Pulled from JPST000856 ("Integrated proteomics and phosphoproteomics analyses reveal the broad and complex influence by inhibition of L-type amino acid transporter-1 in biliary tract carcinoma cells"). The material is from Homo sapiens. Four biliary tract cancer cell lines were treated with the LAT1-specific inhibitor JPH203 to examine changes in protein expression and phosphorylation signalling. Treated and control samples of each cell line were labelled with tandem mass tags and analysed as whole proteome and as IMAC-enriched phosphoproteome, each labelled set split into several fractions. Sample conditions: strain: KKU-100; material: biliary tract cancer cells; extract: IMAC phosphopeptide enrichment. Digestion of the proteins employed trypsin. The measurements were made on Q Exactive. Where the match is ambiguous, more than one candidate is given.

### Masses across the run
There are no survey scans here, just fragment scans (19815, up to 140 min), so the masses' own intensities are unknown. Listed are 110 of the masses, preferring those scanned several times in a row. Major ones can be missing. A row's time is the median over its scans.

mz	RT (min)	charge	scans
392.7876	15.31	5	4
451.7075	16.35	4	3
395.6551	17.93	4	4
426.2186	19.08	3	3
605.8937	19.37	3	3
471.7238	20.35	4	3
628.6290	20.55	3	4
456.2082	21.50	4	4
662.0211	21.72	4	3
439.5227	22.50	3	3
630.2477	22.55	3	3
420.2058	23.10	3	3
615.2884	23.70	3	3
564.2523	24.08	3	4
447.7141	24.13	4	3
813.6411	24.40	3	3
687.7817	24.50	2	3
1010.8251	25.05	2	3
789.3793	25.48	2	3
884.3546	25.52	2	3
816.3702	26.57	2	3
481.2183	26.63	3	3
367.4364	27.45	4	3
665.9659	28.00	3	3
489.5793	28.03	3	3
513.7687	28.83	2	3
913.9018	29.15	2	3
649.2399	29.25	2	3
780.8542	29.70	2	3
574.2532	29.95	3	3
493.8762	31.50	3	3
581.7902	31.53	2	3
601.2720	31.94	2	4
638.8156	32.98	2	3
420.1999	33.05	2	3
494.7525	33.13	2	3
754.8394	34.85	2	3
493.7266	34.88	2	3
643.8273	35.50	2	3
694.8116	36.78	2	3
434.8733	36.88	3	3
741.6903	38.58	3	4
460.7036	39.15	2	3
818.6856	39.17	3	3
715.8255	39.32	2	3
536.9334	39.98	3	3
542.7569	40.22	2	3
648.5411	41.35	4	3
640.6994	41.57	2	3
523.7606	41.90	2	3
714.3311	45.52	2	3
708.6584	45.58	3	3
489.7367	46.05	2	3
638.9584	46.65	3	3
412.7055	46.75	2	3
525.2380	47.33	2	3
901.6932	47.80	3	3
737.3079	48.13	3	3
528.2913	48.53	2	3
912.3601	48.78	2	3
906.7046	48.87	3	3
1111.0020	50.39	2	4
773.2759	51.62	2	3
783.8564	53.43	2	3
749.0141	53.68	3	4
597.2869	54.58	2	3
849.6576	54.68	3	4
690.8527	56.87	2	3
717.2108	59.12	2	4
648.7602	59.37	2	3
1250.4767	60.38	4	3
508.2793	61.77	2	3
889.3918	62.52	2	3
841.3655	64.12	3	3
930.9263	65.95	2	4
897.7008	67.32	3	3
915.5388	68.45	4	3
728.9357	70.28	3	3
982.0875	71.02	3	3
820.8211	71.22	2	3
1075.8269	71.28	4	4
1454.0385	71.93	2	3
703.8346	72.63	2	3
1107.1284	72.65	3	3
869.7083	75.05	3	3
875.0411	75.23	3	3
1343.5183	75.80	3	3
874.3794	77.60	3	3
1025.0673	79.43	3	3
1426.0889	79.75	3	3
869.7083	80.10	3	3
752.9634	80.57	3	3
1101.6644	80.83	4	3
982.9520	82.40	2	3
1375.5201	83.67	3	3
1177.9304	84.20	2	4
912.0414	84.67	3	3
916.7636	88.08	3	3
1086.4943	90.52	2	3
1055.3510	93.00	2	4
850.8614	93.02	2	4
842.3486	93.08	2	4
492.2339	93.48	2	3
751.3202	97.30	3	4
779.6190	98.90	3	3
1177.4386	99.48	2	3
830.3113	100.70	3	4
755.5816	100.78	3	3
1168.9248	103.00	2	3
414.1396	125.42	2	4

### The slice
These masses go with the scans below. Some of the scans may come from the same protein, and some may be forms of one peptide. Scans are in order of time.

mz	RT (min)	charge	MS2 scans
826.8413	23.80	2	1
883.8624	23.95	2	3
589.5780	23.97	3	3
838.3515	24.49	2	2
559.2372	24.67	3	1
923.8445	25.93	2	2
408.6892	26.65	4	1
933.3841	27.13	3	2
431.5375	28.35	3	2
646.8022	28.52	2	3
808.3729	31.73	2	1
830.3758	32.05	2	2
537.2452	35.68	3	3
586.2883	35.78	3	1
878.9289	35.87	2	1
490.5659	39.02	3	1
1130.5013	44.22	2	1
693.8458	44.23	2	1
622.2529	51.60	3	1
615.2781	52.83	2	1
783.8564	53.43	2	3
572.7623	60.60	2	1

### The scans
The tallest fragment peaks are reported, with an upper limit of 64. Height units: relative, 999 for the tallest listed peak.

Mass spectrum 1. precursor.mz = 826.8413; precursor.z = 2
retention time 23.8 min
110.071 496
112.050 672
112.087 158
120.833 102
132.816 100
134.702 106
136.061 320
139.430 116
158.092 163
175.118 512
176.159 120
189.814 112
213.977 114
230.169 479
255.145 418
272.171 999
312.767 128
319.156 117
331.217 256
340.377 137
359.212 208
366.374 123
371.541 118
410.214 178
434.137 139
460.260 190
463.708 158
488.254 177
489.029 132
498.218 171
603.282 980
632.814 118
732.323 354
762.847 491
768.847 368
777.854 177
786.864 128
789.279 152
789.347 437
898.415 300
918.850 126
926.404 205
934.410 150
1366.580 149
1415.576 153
Proposed peptide: [TMT6plex]-EEDEGHSNSS[Phospho]PR (65%); alternatively [TMT6plex]-EEDEGHS[Phospho]NSSPR (30%); alternatively [TMT6plex]-EEDEGHSNS[Phospho]SPR (5%)
Marked peaks under the best match: imm H (110.071); imm R-NH3 (112.087); y1-NH3+ (158.092); y1+ (175.118); intact tag (230.169); y2-NH3+ (255.145); y2+ (272.171); a1+ (331.217); b1+ (359.212); a2+ (460.260); b6++ (463.708); b2+ (488.254); b7-H2O++ (498.218); b3+ (603.282); b4+ (732.323); prec-H3PO4++ (777.854); b5+ (789.347); a6+ (898.415); b6+ (926.404)

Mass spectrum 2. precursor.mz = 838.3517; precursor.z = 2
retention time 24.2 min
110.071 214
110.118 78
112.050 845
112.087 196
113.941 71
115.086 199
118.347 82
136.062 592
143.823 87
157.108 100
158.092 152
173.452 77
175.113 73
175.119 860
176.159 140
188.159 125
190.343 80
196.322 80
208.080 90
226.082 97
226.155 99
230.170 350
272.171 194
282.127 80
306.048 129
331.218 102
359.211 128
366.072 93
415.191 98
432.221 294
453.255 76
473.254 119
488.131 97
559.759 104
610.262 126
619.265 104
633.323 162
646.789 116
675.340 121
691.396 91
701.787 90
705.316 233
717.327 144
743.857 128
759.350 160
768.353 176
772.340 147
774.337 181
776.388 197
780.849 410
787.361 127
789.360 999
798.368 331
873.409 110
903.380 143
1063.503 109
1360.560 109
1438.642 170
Proposed peptide: [TMT6plex]-EC[Carbamidomethyl]RES[Phospho]GSEQER (95%)
Marked peaks: imm R-NH3 (112.087); y1-H2O+ (157.108); y1-NH3+ (158.092); y1+ (175.119); intact tag (230.170); a1+ (331.218); b1+ (359.211); y3-NH3+ (415.191); y3+ (432.221); y10-H3PO4++ (610.262); b3+ (675.340); y6+ (705.316); y7-H3PO4+ (774.337); b4-NH3+ (787.361); prec-H3PO4++ (789.360); b5-H3PO4+ (873.409); y8-H3PO4+ (903.380)

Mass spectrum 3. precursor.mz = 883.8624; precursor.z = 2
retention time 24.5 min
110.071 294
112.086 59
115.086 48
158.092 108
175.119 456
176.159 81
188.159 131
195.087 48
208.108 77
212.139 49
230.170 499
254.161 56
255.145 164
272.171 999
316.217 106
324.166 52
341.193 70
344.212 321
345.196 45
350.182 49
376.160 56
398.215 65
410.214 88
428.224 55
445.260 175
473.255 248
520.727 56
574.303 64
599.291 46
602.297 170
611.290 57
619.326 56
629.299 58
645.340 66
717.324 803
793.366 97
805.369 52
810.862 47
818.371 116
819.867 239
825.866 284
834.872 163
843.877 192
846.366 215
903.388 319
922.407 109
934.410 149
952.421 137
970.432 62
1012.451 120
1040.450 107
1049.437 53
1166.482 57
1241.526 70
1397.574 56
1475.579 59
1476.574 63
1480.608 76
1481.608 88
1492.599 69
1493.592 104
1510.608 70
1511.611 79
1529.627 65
Proposed peptide: [TMT6plex]-NEEDEGHSNSS[Phospho]PR (98%)
Marked peaks: imm H (110.071); imm R-NH3 (112.086); y1-NH3+ (158.092); y1+ (175.119); internal-GH (195.087); intact tag (230.170); y2-H2O+ (254.161); y2-NH3+ (255.145); y2+ (272.171); a1+ (316.217); y3-H3PO4+ (341.193); b1+ (344.212); y4-H3PO4+ (428.224); a2+ (445.260); b2+ (473.255); b7++ (520.727); a3+ (574.303); b3+ (602.297); y6-H3PO4+ (629.299); b4+ (717.324); a5+ (818.371); prec-H3PO4++ (834.872); b5+ (846.366); b6+ (903.388); y9-H3PO4+ (952.421); a7+ (1012.451); b7+ (1040.450); b9+ (1241.526); b11-H3PO4+ (1397.574)

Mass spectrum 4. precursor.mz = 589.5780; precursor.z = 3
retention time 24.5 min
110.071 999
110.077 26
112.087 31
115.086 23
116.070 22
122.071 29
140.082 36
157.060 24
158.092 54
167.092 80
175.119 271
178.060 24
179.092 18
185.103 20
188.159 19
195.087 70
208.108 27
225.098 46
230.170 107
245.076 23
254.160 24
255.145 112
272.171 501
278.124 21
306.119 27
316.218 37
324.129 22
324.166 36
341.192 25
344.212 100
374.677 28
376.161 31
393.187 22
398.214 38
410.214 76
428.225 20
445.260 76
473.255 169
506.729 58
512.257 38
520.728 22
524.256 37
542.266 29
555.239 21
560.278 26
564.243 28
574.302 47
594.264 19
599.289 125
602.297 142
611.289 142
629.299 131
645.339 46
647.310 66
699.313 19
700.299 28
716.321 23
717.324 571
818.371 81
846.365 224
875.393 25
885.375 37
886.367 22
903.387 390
The same neutral mass as scan 3, in a different charge state and at about the same time. Shared peaks include that scan's b2+, b3+, b4+, b5+, b6+, b7++, y1+ and y2+.
Proposed peptide: [TMT6plex]-NEEDEGHSNSS[Phospho]PR (95%)
Marked peaks: imm H (110.071); imm R-NH3 (112.087); y1-NH3+ (158.092); internal-GH-CO (167.092); y1+ (175.119); internal-GH (195.087); internal-HS (225.098); intact tag (230.170); internal-ED (245.076); y2-H2O+ (254.160); y2-NH3+ (255.145); y2+ (272.171); internal-EGH-H2O (306.119); a1+ (316.218); internal-EGH (324.129); y3-H3PO4+ (341.192); b1+ (344.212); y4-H3PO4+ (428.225); a2+ (445.260); b2+ (473.255); b7++ (520.728); y5-H3PO4+ (542.266); b8-H2O++ (555.239); b8++ (564.243); a3+ (574.302); b3+ (602.297); y6-H3PO4+ (629.299); b4-H2O+ (699.313); b4-NH3+ (700.299); b4+ (717.324); a5+ (818.371); b5+ (846.365); a6+ (875.393); b6-H2O+ (885.375); b6-NH3+ (886.367); b6+ (903.387)

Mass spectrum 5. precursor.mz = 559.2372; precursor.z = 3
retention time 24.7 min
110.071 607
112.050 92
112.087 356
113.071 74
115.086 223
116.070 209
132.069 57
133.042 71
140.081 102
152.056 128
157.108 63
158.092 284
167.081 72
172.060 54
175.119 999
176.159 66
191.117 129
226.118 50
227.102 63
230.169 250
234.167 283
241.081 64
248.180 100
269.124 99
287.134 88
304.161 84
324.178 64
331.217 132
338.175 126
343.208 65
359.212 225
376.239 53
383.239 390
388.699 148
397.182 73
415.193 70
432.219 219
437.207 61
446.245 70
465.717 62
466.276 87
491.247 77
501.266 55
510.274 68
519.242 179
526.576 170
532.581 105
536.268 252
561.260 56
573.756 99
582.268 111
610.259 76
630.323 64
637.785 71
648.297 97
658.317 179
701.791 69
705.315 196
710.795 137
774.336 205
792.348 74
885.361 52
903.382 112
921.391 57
Same neutral mass as scan 2, at another charge and at about the same time. Recurring here: scan 2's b1+, y1+, y3+ and y6+.
Proposed peptide: [TMT6plex]-EC[Carbamidomethyl]RES[Phospho]GSEQER (99%)
Marked peaks: imm R-NH3 (112.087); imm C(cam) (133.042); y1-H2O+ (157.108); y1-NH3+ (158.092); y1+ (175.119); intact tag (230.169); y2-NH3+ (287.134); y2+ (304.161); a1+ (331.217); b3++ (338.175); b1+ (359.212); y3-NH3+ (415.193); y3+ (432.219); b5-H3PO4++ (437.207); b6-H3PO4++ (465.717); a2+ (491.247); b2+ (519.242); prec-H3PO4+++ (526.576); y4+ (561.260); b8-H3PO4++ (573.756); y10-H3PO4++ (610.259); b9-H3PO4++ (637.785); y5+ (648.297); b3-NH3+ (658.317); y6+ (705.315); y7-H3PO4+ (774.336); y8-H3PO4+ (903.382)

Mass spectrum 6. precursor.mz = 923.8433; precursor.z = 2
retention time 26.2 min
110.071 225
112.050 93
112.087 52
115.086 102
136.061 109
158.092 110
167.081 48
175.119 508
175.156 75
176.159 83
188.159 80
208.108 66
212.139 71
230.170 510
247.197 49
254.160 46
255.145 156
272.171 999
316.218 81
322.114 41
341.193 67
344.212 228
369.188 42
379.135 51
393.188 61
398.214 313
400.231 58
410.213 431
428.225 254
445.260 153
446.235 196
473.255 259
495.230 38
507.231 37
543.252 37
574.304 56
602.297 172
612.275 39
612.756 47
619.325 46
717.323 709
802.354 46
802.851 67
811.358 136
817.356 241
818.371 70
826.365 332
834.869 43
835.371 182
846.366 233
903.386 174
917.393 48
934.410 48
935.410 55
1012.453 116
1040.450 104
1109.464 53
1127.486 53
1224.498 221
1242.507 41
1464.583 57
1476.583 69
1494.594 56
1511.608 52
Relative to scan 4, the neutral mass is about 79.96 Da heavier. Shared peaks include that scan's b1+, b2+, b3+, b4+, b5+, b6+, y1+ and y2+.
Proposed peptide: [TMT6plex]-NEEDEGHS[Phospho]NSS[Phospho]PR (75%); alternatively [TMT6plex]-NEEDEGHSNS[Phospho]S[Phospho]PR (20%)
Marked peaks under the best match: imm H (110.071); imm R-NH3 (112.087); y1-NH3+ (158.092); y1+ (175.119); intact tag (230.170); y2-H2O+ (254.160); y2-NH3+ (255.145); y2+ (272.171); a1+ (316.218); y3-H3PO4+ (341.193); b1+ (344.212); y4-H3PO4+ (428.225); a2+ (445.260); b2+ (473.255); a3+ (574.304); b3+ (602.297); b4+ (717.323); a5+ (818.371); b5+ (846.366); b6+ (903.386); a7+ (1012.453); b7+ (1040.450); b8-H3PO4+ (1109.464)

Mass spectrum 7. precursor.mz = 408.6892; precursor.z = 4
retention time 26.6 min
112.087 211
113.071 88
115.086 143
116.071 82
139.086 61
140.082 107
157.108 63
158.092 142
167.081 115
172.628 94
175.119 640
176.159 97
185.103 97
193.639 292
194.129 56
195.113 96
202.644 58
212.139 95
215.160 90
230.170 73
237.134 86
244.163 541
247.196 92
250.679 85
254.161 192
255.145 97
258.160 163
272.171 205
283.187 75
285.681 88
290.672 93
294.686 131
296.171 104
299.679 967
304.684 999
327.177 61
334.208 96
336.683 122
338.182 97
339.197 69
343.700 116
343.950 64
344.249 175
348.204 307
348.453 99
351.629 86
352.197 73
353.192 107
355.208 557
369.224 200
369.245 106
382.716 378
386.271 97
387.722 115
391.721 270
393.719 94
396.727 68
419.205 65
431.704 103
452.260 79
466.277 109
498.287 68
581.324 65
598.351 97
Proposed peptide: [TMT6plex]-RET[Phospho]PS[Phospho]PRPM[Oxidation]R (98%)
Marked peaks: imm R-NH3 (112.087); y1-H2O+ (157.108); y1-NH3+ (158.092); y1+ (175.119); b1++ (193.639); intact tag (230.170); b2++ (258.160); b3-H3PO4++ (299.679); y5-CH4SO++ (304.684); y5++ (336.683); b4-H3PO4++ (348.204); y3-CH4SO+ (355.208); b1+ (386.271); y3+ (419.205); b5-H3PO4++ (431.704); b2-NH3+ (498.287); b3-H3PO4+ (598.351)

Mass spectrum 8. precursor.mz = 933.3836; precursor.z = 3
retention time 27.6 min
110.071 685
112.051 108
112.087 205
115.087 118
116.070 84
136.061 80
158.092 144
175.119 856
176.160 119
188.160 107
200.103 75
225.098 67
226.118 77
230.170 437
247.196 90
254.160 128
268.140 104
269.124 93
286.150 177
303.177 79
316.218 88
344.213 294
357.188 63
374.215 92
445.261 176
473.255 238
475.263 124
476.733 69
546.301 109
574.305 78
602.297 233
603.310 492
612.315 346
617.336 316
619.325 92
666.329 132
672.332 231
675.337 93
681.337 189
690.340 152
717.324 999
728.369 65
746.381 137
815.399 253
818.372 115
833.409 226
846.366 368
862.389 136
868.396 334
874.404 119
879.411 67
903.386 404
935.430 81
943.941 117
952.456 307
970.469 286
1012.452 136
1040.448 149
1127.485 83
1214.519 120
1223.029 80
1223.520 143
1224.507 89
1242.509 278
Proposed peptide: [TMT6plex]-NEEDEGHSNS[Phospho]S[Phospho]PRHSEAATAQR (50%); alternatively [TMT6plex]-NEEDEGHSNSS[Phospho]PRHS[Phospho]EAATAQR (25%); alternatively [TMT6plex]-NEEDEGHS[Phospho]NSS[Phospho]PRHSEAATAQR (20%)
Marked peaks under the best match: imm H (110.071); imm R-NH3 (112.087); y1-NH3+ (158.092); y1+ (175.119); internal-AQ (200.103); internal-HS (225.098); intact tag (230.170); internal-PR (254.160); y2-NH3+ (286.150); y2+ (303.177); a1+ (316.218); b1+ (344.213); y3-NH3+ (357.188); y3+ (374.215); a2+ (445.261); b2+ (473.255); y4+ (475.263); y9-H2O++ (476.733); y5+ (546.301); a3+ (574.305); b3+ (602.297); y11-H2O++ (603.310); y11++ (612.315); y6+ (617.336); b4+ (717.324); y7-H2O+ (728.369); y7+ (746.381); y8-H2O+ (815.399); a5+ (818.372); y8+ (833.409); b5+ (846.366); b6+ (903.386); y9-H2O+ (952.456); y9+ (970.469); a7+ (1012.452); b7+ (1040.448); b8+ (1127.485); b9-H2O+ (1223.520)

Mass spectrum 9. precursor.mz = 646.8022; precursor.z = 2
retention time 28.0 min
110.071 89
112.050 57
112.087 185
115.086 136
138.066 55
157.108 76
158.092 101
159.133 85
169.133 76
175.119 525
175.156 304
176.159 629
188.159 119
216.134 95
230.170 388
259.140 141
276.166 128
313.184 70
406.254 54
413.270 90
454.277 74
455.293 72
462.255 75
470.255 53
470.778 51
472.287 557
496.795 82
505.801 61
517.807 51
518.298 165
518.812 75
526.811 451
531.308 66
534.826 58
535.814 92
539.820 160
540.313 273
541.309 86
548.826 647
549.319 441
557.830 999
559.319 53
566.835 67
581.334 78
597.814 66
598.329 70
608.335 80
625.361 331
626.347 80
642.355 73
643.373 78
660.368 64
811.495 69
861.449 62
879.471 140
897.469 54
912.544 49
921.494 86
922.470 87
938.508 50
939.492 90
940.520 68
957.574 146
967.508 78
Proposed peptide: [TMT6plex]-S[Phospho]RTS[Phospho]PVTR (85%); alternatively [TMT6plex]-S[Phospho]RT[Phospho]SPVTR (10%)
Marked peaks under the best match: imm R-NH3 (112.087); y1-H2O+ (157.108); y1-NH3+ (158.092); y1+ (175.119); intact tag (230.170); y2-NH3+ (259.140); y2+ (276.166); y4-H2O+ (454.277); b2-H3PO4+ (455.293); y4+ (472.287); y5-H3PO4+ (541.309); prec-H3PO4++ (597.814); y6-H3PO4+ (642.355)

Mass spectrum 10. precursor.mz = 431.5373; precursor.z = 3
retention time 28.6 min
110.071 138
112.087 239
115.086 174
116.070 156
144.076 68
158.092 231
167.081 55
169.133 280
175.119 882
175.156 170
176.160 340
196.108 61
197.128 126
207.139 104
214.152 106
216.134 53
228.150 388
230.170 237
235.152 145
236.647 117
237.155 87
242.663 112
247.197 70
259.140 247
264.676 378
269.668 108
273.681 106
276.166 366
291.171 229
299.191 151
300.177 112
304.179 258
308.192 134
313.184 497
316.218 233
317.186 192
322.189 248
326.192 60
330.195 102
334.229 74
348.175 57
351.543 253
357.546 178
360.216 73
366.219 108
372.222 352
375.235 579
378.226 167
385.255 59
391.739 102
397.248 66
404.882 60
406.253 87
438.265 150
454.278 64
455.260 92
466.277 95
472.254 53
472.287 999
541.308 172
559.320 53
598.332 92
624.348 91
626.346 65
Same neutral mass as scan 9, at another charge. The peaks in common include scan 9's y1+, y2+ and y4+.
Proposed peptide: [TMT6plex]-S[Phospho]RTS[Phospho]PVTR (75%); alternatively [TMT6plex]-S[Phospho]RT[Phospho]SPVTR (20%)
Marked peaks under the best match: imm R-NH3 (112.087); y1-NH3+ (158.092); y1+ (175.119); b2-H3PO4++ (228.150); intact tag (230.170); y4++ (236.647); y2-NH3+ (259.140); y2+ (276.166); y3+ (375.235); y4-H2O+ (454.278); y4-NH3+ (455.260); y4+ (472.287); y5-H3PO4+ (541.308)

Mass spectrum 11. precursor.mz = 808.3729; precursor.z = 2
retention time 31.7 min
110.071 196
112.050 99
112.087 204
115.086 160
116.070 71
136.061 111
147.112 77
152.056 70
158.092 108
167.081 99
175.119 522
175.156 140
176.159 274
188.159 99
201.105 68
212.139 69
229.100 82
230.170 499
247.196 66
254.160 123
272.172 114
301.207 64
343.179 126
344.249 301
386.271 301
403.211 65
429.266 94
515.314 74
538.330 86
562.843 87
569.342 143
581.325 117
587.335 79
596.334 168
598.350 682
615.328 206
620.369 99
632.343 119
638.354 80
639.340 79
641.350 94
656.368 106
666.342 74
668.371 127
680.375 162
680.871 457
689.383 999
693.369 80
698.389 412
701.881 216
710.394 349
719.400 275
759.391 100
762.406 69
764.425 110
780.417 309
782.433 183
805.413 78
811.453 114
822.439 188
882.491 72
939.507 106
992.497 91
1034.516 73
Compared with scan 7, the neutral mass is about 16.00 Da lighter. The peaks in common include scan 7's b1+ and y1+. Shifted by that mass: that scan's y3+ to 403.211.
Proposed peptide: [TMT6plex]-RET[Phospho]PS[Phospho]PRPMR (99%)
Marked peaks: imm R-NH3 (112.087); y1-NH3+ (158.092); y1+ (175.119); intact tag (230.170); b1+ (386.271); y3+ (403.211); b2+ (515.314); b3-H3PO4+ (598.350); y5-NH3+ (639.340); y5+ (656.368); y7-H3PO4+ (822.439)

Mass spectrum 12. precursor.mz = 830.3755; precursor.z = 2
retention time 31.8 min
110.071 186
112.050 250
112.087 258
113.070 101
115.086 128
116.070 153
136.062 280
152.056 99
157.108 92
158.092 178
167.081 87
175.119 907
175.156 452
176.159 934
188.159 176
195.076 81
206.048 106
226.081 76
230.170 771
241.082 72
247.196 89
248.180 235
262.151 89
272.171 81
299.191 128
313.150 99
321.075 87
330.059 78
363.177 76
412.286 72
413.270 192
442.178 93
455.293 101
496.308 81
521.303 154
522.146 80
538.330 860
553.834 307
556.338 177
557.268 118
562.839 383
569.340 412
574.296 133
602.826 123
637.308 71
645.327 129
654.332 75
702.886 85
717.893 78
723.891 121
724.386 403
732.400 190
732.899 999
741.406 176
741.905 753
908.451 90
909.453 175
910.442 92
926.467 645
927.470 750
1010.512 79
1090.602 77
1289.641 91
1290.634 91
Proposed peptide: [TMT6plex]-S[Phospho]RT[Phospho]PPSAPSQSR (75%); alternatively [TMT6plex]-S[Phospho]RTPPS[Phospho]APSQSR (20%)
Marked peaks under the best match: imm R-NH3 (112.087); y1-H2O+ (157.108); y1-NH3+ (158.092); y1+ (175.119); intact tag (230.170); y2+ (262.151); b2-H3PO4+ (455.293); y5-NH3+ (557.268); y5+ (574.296); y6+ (645.327); y9-H2O+ (908.451); y9+ (926.467); y9+ isotope (927.470)

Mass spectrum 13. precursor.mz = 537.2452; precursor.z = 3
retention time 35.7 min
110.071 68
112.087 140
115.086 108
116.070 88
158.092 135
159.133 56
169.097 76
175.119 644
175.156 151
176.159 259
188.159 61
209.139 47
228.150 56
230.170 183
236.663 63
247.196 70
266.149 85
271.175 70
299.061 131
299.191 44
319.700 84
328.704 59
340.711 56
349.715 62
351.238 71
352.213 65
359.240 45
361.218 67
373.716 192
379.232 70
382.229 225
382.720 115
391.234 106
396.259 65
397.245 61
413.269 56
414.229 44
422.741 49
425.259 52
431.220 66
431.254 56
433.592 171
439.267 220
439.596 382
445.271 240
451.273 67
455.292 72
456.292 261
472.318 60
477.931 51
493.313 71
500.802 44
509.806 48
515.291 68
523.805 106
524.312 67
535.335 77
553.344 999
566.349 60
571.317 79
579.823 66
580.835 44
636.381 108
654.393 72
Proposed peptide: [TMT6plex]-S[Phospho]RS[Phospho]RT[Phospho]PPAIR (95%)
Marked peaks: imm R-NH3 (112.087); y1-NH3+ (158.092); y1+ (175.119); b2-H3PO4++ (228.150); intact tag (230.170); internal-PPA (266.149); y2-NH3+ (271.175); y3+ (359.240); internal-PPAI (379.232); y4-NH3+ (439.267); b2-H3PO4+ (455.292); y4+ (456.292); y5+ (553.344); y6-H3PO4+ (636.381)

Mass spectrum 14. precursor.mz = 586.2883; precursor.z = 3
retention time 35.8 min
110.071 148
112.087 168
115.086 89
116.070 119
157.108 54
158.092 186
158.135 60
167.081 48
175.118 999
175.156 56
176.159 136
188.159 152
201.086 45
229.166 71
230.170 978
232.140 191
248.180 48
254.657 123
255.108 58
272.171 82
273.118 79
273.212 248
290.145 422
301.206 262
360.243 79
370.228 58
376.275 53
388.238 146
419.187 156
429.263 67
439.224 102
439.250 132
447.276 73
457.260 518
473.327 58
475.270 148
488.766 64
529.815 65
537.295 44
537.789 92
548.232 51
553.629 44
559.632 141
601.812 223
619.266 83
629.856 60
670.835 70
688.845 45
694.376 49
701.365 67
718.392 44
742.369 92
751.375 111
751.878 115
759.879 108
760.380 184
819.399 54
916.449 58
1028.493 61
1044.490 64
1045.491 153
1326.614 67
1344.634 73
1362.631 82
Proposed peptide: [TMT6plex]-ASS[Phospho]PEK[TMT6plex]AEEDR (98%)
Marked peaks: imm R-NH3 (112.087); y1-H2O+ (157.108); y1-NH3+ (158.092); y1+ (175.118); internal-AE (201.086); intact tag (230.170); y2-NH3+ (273.118); a1+ (273.212); y2+ (290.145); b1+ (301.206); a2+ (360.243); b2-H2O+ (370.228); b2+ (388.238); y3+ (419.187); b3-H3PO4+ (457.260); y6++ (488.766); y4+ (548.232); prec-H3PO4+++ (553.629); y8++ (601.812); y5+ (619.266)

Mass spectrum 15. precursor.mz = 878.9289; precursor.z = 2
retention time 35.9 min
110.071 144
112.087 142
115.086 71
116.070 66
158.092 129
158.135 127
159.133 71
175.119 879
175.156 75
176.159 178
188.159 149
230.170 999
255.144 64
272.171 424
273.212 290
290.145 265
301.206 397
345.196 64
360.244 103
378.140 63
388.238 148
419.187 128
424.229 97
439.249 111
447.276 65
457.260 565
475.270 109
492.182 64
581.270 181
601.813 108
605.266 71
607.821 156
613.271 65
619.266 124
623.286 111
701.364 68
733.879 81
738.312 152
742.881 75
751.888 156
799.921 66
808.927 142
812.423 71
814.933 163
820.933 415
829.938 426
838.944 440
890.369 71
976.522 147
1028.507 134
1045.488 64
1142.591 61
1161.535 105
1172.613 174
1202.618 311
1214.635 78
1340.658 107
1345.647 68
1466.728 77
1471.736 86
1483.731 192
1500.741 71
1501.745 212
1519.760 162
The same neutral mass as scan 14, in a different charge state and at about the same time. Recurring here: scan 14's b1+, b2+, y1+, y2+, y3+, y5+ and y8++.
Proposed peptide: [TMT6plex]-ASS[Phospho]PEK[TMT6plex]AEEDR (99%)
Marked peaks: imm R-NH3 (112.087); y1-NH3+ (158.092); y1+ (175.119); intact tag (230.170); a1+ (273.212); y2+ (290.145); b1+ (301.206); a2+ (360.244); b2+ (388.238); y3+ (419.187); b3-H3PO4+ (457.260); y8++ (601.813); y5+ (619.266); b10-H3PO4++ (742.881); prec-H3PO4++ (829.938); y6+ (976.522); y8+ (1202.618)

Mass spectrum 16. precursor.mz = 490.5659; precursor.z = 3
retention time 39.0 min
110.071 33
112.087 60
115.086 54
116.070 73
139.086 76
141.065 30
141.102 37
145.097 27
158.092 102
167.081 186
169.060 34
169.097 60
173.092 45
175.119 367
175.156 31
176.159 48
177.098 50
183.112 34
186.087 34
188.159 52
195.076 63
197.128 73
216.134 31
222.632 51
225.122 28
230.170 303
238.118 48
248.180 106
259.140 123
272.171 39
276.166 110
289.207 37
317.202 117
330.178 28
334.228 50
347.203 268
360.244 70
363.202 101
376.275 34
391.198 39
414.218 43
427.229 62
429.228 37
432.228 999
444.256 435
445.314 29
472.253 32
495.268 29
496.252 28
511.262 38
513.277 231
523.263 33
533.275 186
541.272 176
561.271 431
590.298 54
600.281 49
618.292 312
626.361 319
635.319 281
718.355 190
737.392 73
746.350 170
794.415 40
Proposed peptide: [TMT6plex]-SDEGQLS[Phospho]PATR (99%)
Marked peaks: imm R-NH3 (112.087); internal-PA-CO (141.102); internal-AT-CO (145.097); y1-NH3+ (158.092); internal-PA (169.097); internal-AT (173.092); y1+ (175.119); internal-GQ (186.087); y4++ (222.632); intact tag (230.170); y2-NH3+ (259.140); y2+ (276.166); a1+ (289.207); b1+ (317.202); y3-NH3+ (330.178); y3+ (347.203); b2-H2O+ (414.218); y4-NH3+ (427.229); b2+ (432.228); y4+ (444.256); y5-H3PO4+ (513.277); a3+ (533.275); b3+ (561.271); a4+ (590.298); b4-H2O+ (600.281); b4+ (618.292); y6-H3PO4+ (626.361); a5+ (718.355); b5+ (746.350)

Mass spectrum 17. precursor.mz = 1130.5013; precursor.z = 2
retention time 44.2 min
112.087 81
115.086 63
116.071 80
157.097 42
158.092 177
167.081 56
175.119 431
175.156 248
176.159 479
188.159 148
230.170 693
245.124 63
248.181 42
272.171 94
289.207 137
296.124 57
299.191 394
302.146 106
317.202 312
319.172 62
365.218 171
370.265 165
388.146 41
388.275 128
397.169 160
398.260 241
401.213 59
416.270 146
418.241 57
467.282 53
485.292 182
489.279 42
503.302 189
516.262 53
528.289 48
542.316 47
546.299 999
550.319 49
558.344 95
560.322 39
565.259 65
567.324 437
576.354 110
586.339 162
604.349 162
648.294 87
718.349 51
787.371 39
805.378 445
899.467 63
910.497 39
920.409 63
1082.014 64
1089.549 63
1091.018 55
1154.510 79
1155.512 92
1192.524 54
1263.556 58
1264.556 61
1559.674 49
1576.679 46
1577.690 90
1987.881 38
Proposed peptide: [TMT6plex]-SVST[Phospho]PSEAGSQDSGDGAVGSR (60%); alternatively [TMT6plex]-SVSTPS[Phospho]EAGSQDSGDGAVGSR (30%); alternatively [TMT6plex]-S[Phospho]VSTPSEAGSQDSGDGAVGSR (5%)
Marked peaks under the best match: imm R-NH3 (112.087); internal-VG (157.097); y1-NH3+ (158.092); y1+ (175.119); intact tag (230.170); y2-NH3+ (245.124); a1+ (289.207); y3-NH3+ (302.146); b1+ (317.202); y3+ (319.172); internal-GSQD (388.146); a2+ (388.275); b2-H2O+ (398.260); y4-NH3+ (401.213); b2+ (416.270); y4+ (418.241); b3-H2O+ (485.292); y5+ (489.279); b3+ (503.302); y6-H2O+ (528.289); y6+ (546.299); b4-H3PO4+ (586.339); y8+ (718.349); y9-H2O+ (787.371); y9+ (805.378); b7-H3PO4+ (899.467); y10+ (920.409); y13+ (1192.524); y14+ (1263.556); y14+ isotope (1264.556); y17+ (1576.679)

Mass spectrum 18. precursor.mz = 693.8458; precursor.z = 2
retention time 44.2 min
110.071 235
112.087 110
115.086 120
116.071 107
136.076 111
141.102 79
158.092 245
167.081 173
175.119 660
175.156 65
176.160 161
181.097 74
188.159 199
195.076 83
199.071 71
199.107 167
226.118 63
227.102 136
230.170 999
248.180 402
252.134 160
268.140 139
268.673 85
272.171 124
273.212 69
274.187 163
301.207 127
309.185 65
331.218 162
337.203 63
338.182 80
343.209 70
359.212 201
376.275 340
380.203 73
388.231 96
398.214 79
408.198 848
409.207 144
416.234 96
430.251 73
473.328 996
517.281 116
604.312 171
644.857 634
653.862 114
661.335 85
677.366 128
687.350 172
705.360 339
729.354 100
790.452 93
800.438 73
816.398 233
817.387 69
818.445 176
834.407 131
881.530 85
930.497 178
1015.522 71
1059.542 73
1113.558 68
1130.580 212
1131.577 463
Proposed peptide: [TMT6plex]-EGTSTLQS[Phospho]VR (99%)
Marked peaks: imm R-NH3 (112.087); y1-NH3+ (158.092); y1+ (175.119); intact tag (230.170); y2+ (274.187); a1+ (331.218); y3-H3PO4+ (343.209); b1+ (359.212); b2+ (416.234); b3+ (517.281); b4+ (604.312); prec-H3PO4++ (644.857); a5+ (677.366); b5-H2O+ (687.350); b5+ (705.360); a6+ (790.452); b6-H2O+ (800.438); b6+ (818.445); y9-H3PO4+ (930.497); b8-H3PO4+ (1015.522)

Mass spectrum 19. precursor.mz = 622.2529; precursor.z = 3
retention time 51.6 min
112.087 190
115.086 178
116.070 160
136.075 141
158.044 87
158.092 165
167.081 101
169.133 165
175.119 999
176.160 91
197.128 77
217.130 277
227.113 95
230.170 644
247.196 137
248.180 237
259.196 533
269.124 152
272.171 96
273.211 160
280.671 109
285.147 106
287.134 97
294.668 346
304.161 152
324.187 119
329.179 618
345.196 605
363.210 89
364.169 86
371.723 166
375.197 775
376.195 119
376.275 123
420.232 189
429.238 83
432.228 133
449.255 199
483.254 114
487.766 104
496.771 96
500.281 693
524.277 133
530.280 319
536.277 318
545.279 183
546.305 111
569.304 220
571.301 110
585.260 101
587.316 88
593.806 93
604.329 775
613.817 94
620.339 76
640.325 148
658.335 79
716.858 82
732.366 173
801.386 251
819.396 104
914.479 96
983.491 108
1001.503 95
Proposed peptide: [TMT6plex]-DSRS[Phospho]LS[Phospho]YS[Phospho]PVER (65%); alternatively [TMT6plex]-DSRS[Phospho]LSY[Phospho]S[Phospho]PVER (25%); alternatively [TMT6plex]-DSRSLS[Phospho]Y[Phospho]S[Phospho]PVER (5%)
Marked peaks under the best match: imm R-NH3 (112.087); imm Y (136.075); y1-NH3+ (158.092); y1+ (175.119); intact tag (230.170); y2-NH3+ (287.134); b3++ (294.668); y2+ (304.161); b4-H3PO4++ (329.179); b1+ (345.196); b2+ (432.228); y4-NH3+ (483.254); y4+ (500.281); y5-H3PO4+ (569.304); b3-NH3+ (571.301); y6-H3PO4+ (732.366)

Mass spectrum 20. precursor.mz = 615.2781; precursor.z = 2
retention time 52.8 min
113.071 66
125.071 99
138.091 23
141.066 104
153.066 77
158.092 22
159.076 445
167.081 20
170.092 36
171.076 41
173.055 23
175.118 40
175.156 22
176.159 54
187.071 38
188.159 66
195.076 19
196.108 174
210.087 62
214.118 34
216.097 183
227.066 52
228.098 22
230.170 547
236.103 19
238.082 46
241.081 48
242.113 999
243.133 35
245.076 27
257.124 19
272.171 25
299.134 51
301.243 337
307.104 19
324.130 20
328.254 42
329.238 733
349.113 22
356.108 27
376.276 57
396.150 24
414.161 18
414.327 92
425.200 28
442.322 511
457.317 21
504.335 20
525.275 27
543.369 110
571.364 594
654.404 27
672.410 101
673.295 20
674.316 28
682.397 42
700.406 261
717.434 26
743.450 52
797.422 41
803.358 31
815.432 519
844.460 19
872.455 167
Proposed peptide: [TMT6plex]-VIEEDGTS[Phospho]A (95%)
Marked peaks: y2-H3PO4+ (159.076); internal-DG (173.055); internal-ED-H2O (227.066); intact tag (230.170); internal-IE (243.133); internal-ED (245.076); a1+ (301.243); b1+ (329.238); a2+ (414.327); b2+ (442.322); a3+ (543.369); b3+ (571.364); a4+ (672.410); b4-H2O+ (682.397); b4+ (700.406); b5-H2O+ (797.422); b5+ (815.432); a6+ (844.460); b6+ (872.455)

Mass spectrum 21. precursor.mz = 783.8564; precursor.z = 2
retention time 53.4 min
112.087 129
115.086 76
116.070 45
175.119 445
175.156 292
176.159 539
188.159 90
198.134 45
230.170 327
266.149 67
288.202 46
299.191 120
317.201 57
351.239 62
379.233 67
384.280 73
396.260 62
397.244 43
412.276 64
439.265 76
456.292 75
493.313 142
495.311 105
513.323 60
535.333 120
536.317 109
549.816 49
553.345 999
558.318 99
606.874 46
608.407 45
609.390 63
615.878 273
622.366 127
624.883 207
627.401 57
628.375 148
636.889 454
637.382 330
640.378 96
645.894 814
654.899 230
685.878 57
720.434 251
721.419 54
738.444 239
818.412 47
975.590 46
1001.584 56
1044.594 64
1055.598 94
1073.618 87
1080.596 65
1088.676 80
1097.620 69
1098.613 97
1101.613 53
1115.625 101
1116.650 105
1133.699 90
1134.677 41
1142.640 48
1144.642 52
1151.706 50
Proposed peptide: [TMT6plex]-S[Phospho]LT[Phospho]RS[Phospho]PPAIR (70%)
Marked peaks: imm R-NH3 (112.087); y1+ (175.119); intact tag (230.170); internal-PPA (266.149); y2+ (288.202); internal-PPAI (379.233); b2-H3PO4+ (412.276); y4-NH3+ (439.265); y4+ (456.292); y5-NH3+ (536.317); y5+ (553.345); y6-H3PO4+ (622.366)

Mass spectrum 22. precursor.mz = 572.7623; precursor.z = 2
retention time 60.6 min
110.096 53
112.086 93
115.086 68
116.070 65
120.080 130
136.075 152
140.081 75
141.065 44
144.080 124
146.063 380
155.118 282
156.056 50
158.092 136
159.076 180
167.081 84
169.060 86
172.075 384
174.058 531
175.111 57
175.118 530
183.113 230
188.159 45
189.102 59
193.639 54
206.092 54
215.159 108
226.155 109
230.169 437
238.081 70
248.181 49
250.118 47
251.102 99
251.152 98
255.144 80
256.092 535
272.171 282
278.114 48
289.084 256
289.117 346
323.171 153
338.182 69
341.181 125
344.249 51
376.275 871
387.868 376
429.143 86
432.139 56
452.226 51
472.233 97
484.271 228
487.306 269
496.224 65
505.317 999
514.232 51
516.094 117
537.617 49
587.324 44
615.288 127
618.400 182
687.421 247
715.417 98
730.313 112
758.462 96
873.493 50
Proposed peptide: [Acetyl]-MDAS[Phospho]LEK[TMT6plex] (99%)
Marked peaks: a1+ (146.063); b1+ (174.058); intact tag (230.169); b2+ (289.084); y1+ (376.275); b4-H3PO4+ (429.143); y2-H2O+ (487.306); y2+ (505.317); y3+ (618.400); y4-H3PO4+ (687.421); y5-H3PO4+ (758.462); y6-H3PO4+ (873.493)

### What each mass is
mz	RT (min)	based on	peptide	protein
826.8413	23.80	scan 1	[TMT6plex]-EEDEGHSNSS[Phospho]PR (site uncertain)	HNRNPD
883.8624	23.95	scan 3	[TMT6plex]-NEEDEGHSNSS[Phospho]PR	HNRNPD
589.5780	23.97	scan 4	[TMT6plex]-NEEDEGHSNSS[Phospho]PR	HNRNPD
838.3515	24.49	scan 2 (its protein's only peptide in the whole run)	[TMT6plex]-EC[Carbamidomethyl]RES[Phospho]GSEQER	PDCD11 (rests on one peptide)
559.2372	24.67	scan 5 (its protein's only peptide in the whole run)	[TMT6plex]-EC[Carbamidomethyl]RES[Phospho]GSEQER	PDCD11 (rests on one peptide)
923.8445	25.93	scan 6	[TMT6plex]-NEEDEGHS[Phospho]NSS[Phospho]PR (site uncertain)	HNRNPD
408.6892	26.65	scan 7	[TMT6plex]-RET[Phospho]PS[Phospho]PRPM[Oxidation]R	SRRM2
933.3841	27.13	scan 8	[TMT6plex]-NEEDEGHSNS[Phospho]S[Phospho]PRHSEAATAQR (site uncertain)	HNRNPD
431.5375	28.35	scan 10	[TMT6plex]-S[Phospho]RTS[Phospho]PVTR (site uncertain)	SRRM2
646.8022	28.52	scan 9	[TMT6plex]-S[Phospho]RTS[Phospho]PVTR (site uncertain)	SRRM2
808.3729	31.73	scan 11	[TMT6plex]-RET[Phospho]PS[Phospho]PRPMR	SRRM2
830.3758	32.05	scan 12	[TMT6plex]-S[Phospho]RT[Phospho]PPSAPSQSR (site uncertain)	SRRM2
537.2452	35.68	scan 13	[TMT6plex]-S[Phospho]RS[Phospho]RT[Phospho]PPAIR	SRRM2
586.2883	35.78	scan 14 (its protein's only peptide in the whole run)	[TMT6plex]-ASS[Phospho]PEK[TMT6plex]AEEDR	EHBP1L1 (rests on one peptide)
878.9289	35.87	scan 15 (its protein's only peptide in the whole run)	[TMT6plex]-ASS[Phospho]PEK[TMT6plex]AEEDR	EHBP1L1 (rests on one peptide)
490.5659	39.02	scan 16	[TMT6plex]-SDEGQLS[Phospho]PATR	PLEC
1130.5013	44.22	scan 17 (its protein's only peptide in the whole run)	[TMT6plex]-SVST[Phospho]PSEAGSQDSGDGAVGSR (site uncertain)	DYNC1I2 (rests on one peptide)
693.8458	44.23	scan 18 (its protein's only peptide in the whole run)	[TMT6plex]-EGTSTLQS[Phospho]VR	SNX11 (rests on one peptide)
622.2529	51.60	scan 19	[TMT6plex]-DSRS[Phospho]LS[Phospho]YS[Phospho]PVER (site uncertain)	SRRM2
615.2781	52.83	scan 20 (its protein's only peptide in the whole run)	[TMT6plex]-VIEEDGTS[Phospho]A	FZD3 (rests on one peptide)
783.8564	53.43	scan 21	[TMT6plex]-S[Phospho]LT[Phospho]RS[Phospho]PPAIR (uncertain)	SRRM2, if the peptide is right
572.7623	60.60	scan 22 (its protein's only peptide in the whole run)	[Acetyl]-MDAS[Phospho]LEK[TMT6plex]	PDXDC1 (or a close relative) (rests on one peptide)

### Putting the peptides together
- Scans 1, 3, 4, 6 and 8: 3 peptides of Heterogeneous nuclear ribonucleoprotein D0 (HNRNPD, Q14103). These scans cover residues 73-94 of its 355 residues.
- Scans 7, 9, 10, 11, 12, 13 and 19: 5 peptides of Serine/arginine repetitive matrix protein 2 (SRRM2, Q9UQ35). These scans cover residues 1984-1991, 2018-2027, 2407-2418, 2687-2698 and 2736-2745 of its 2752 residues. Scan 21 may belong here too.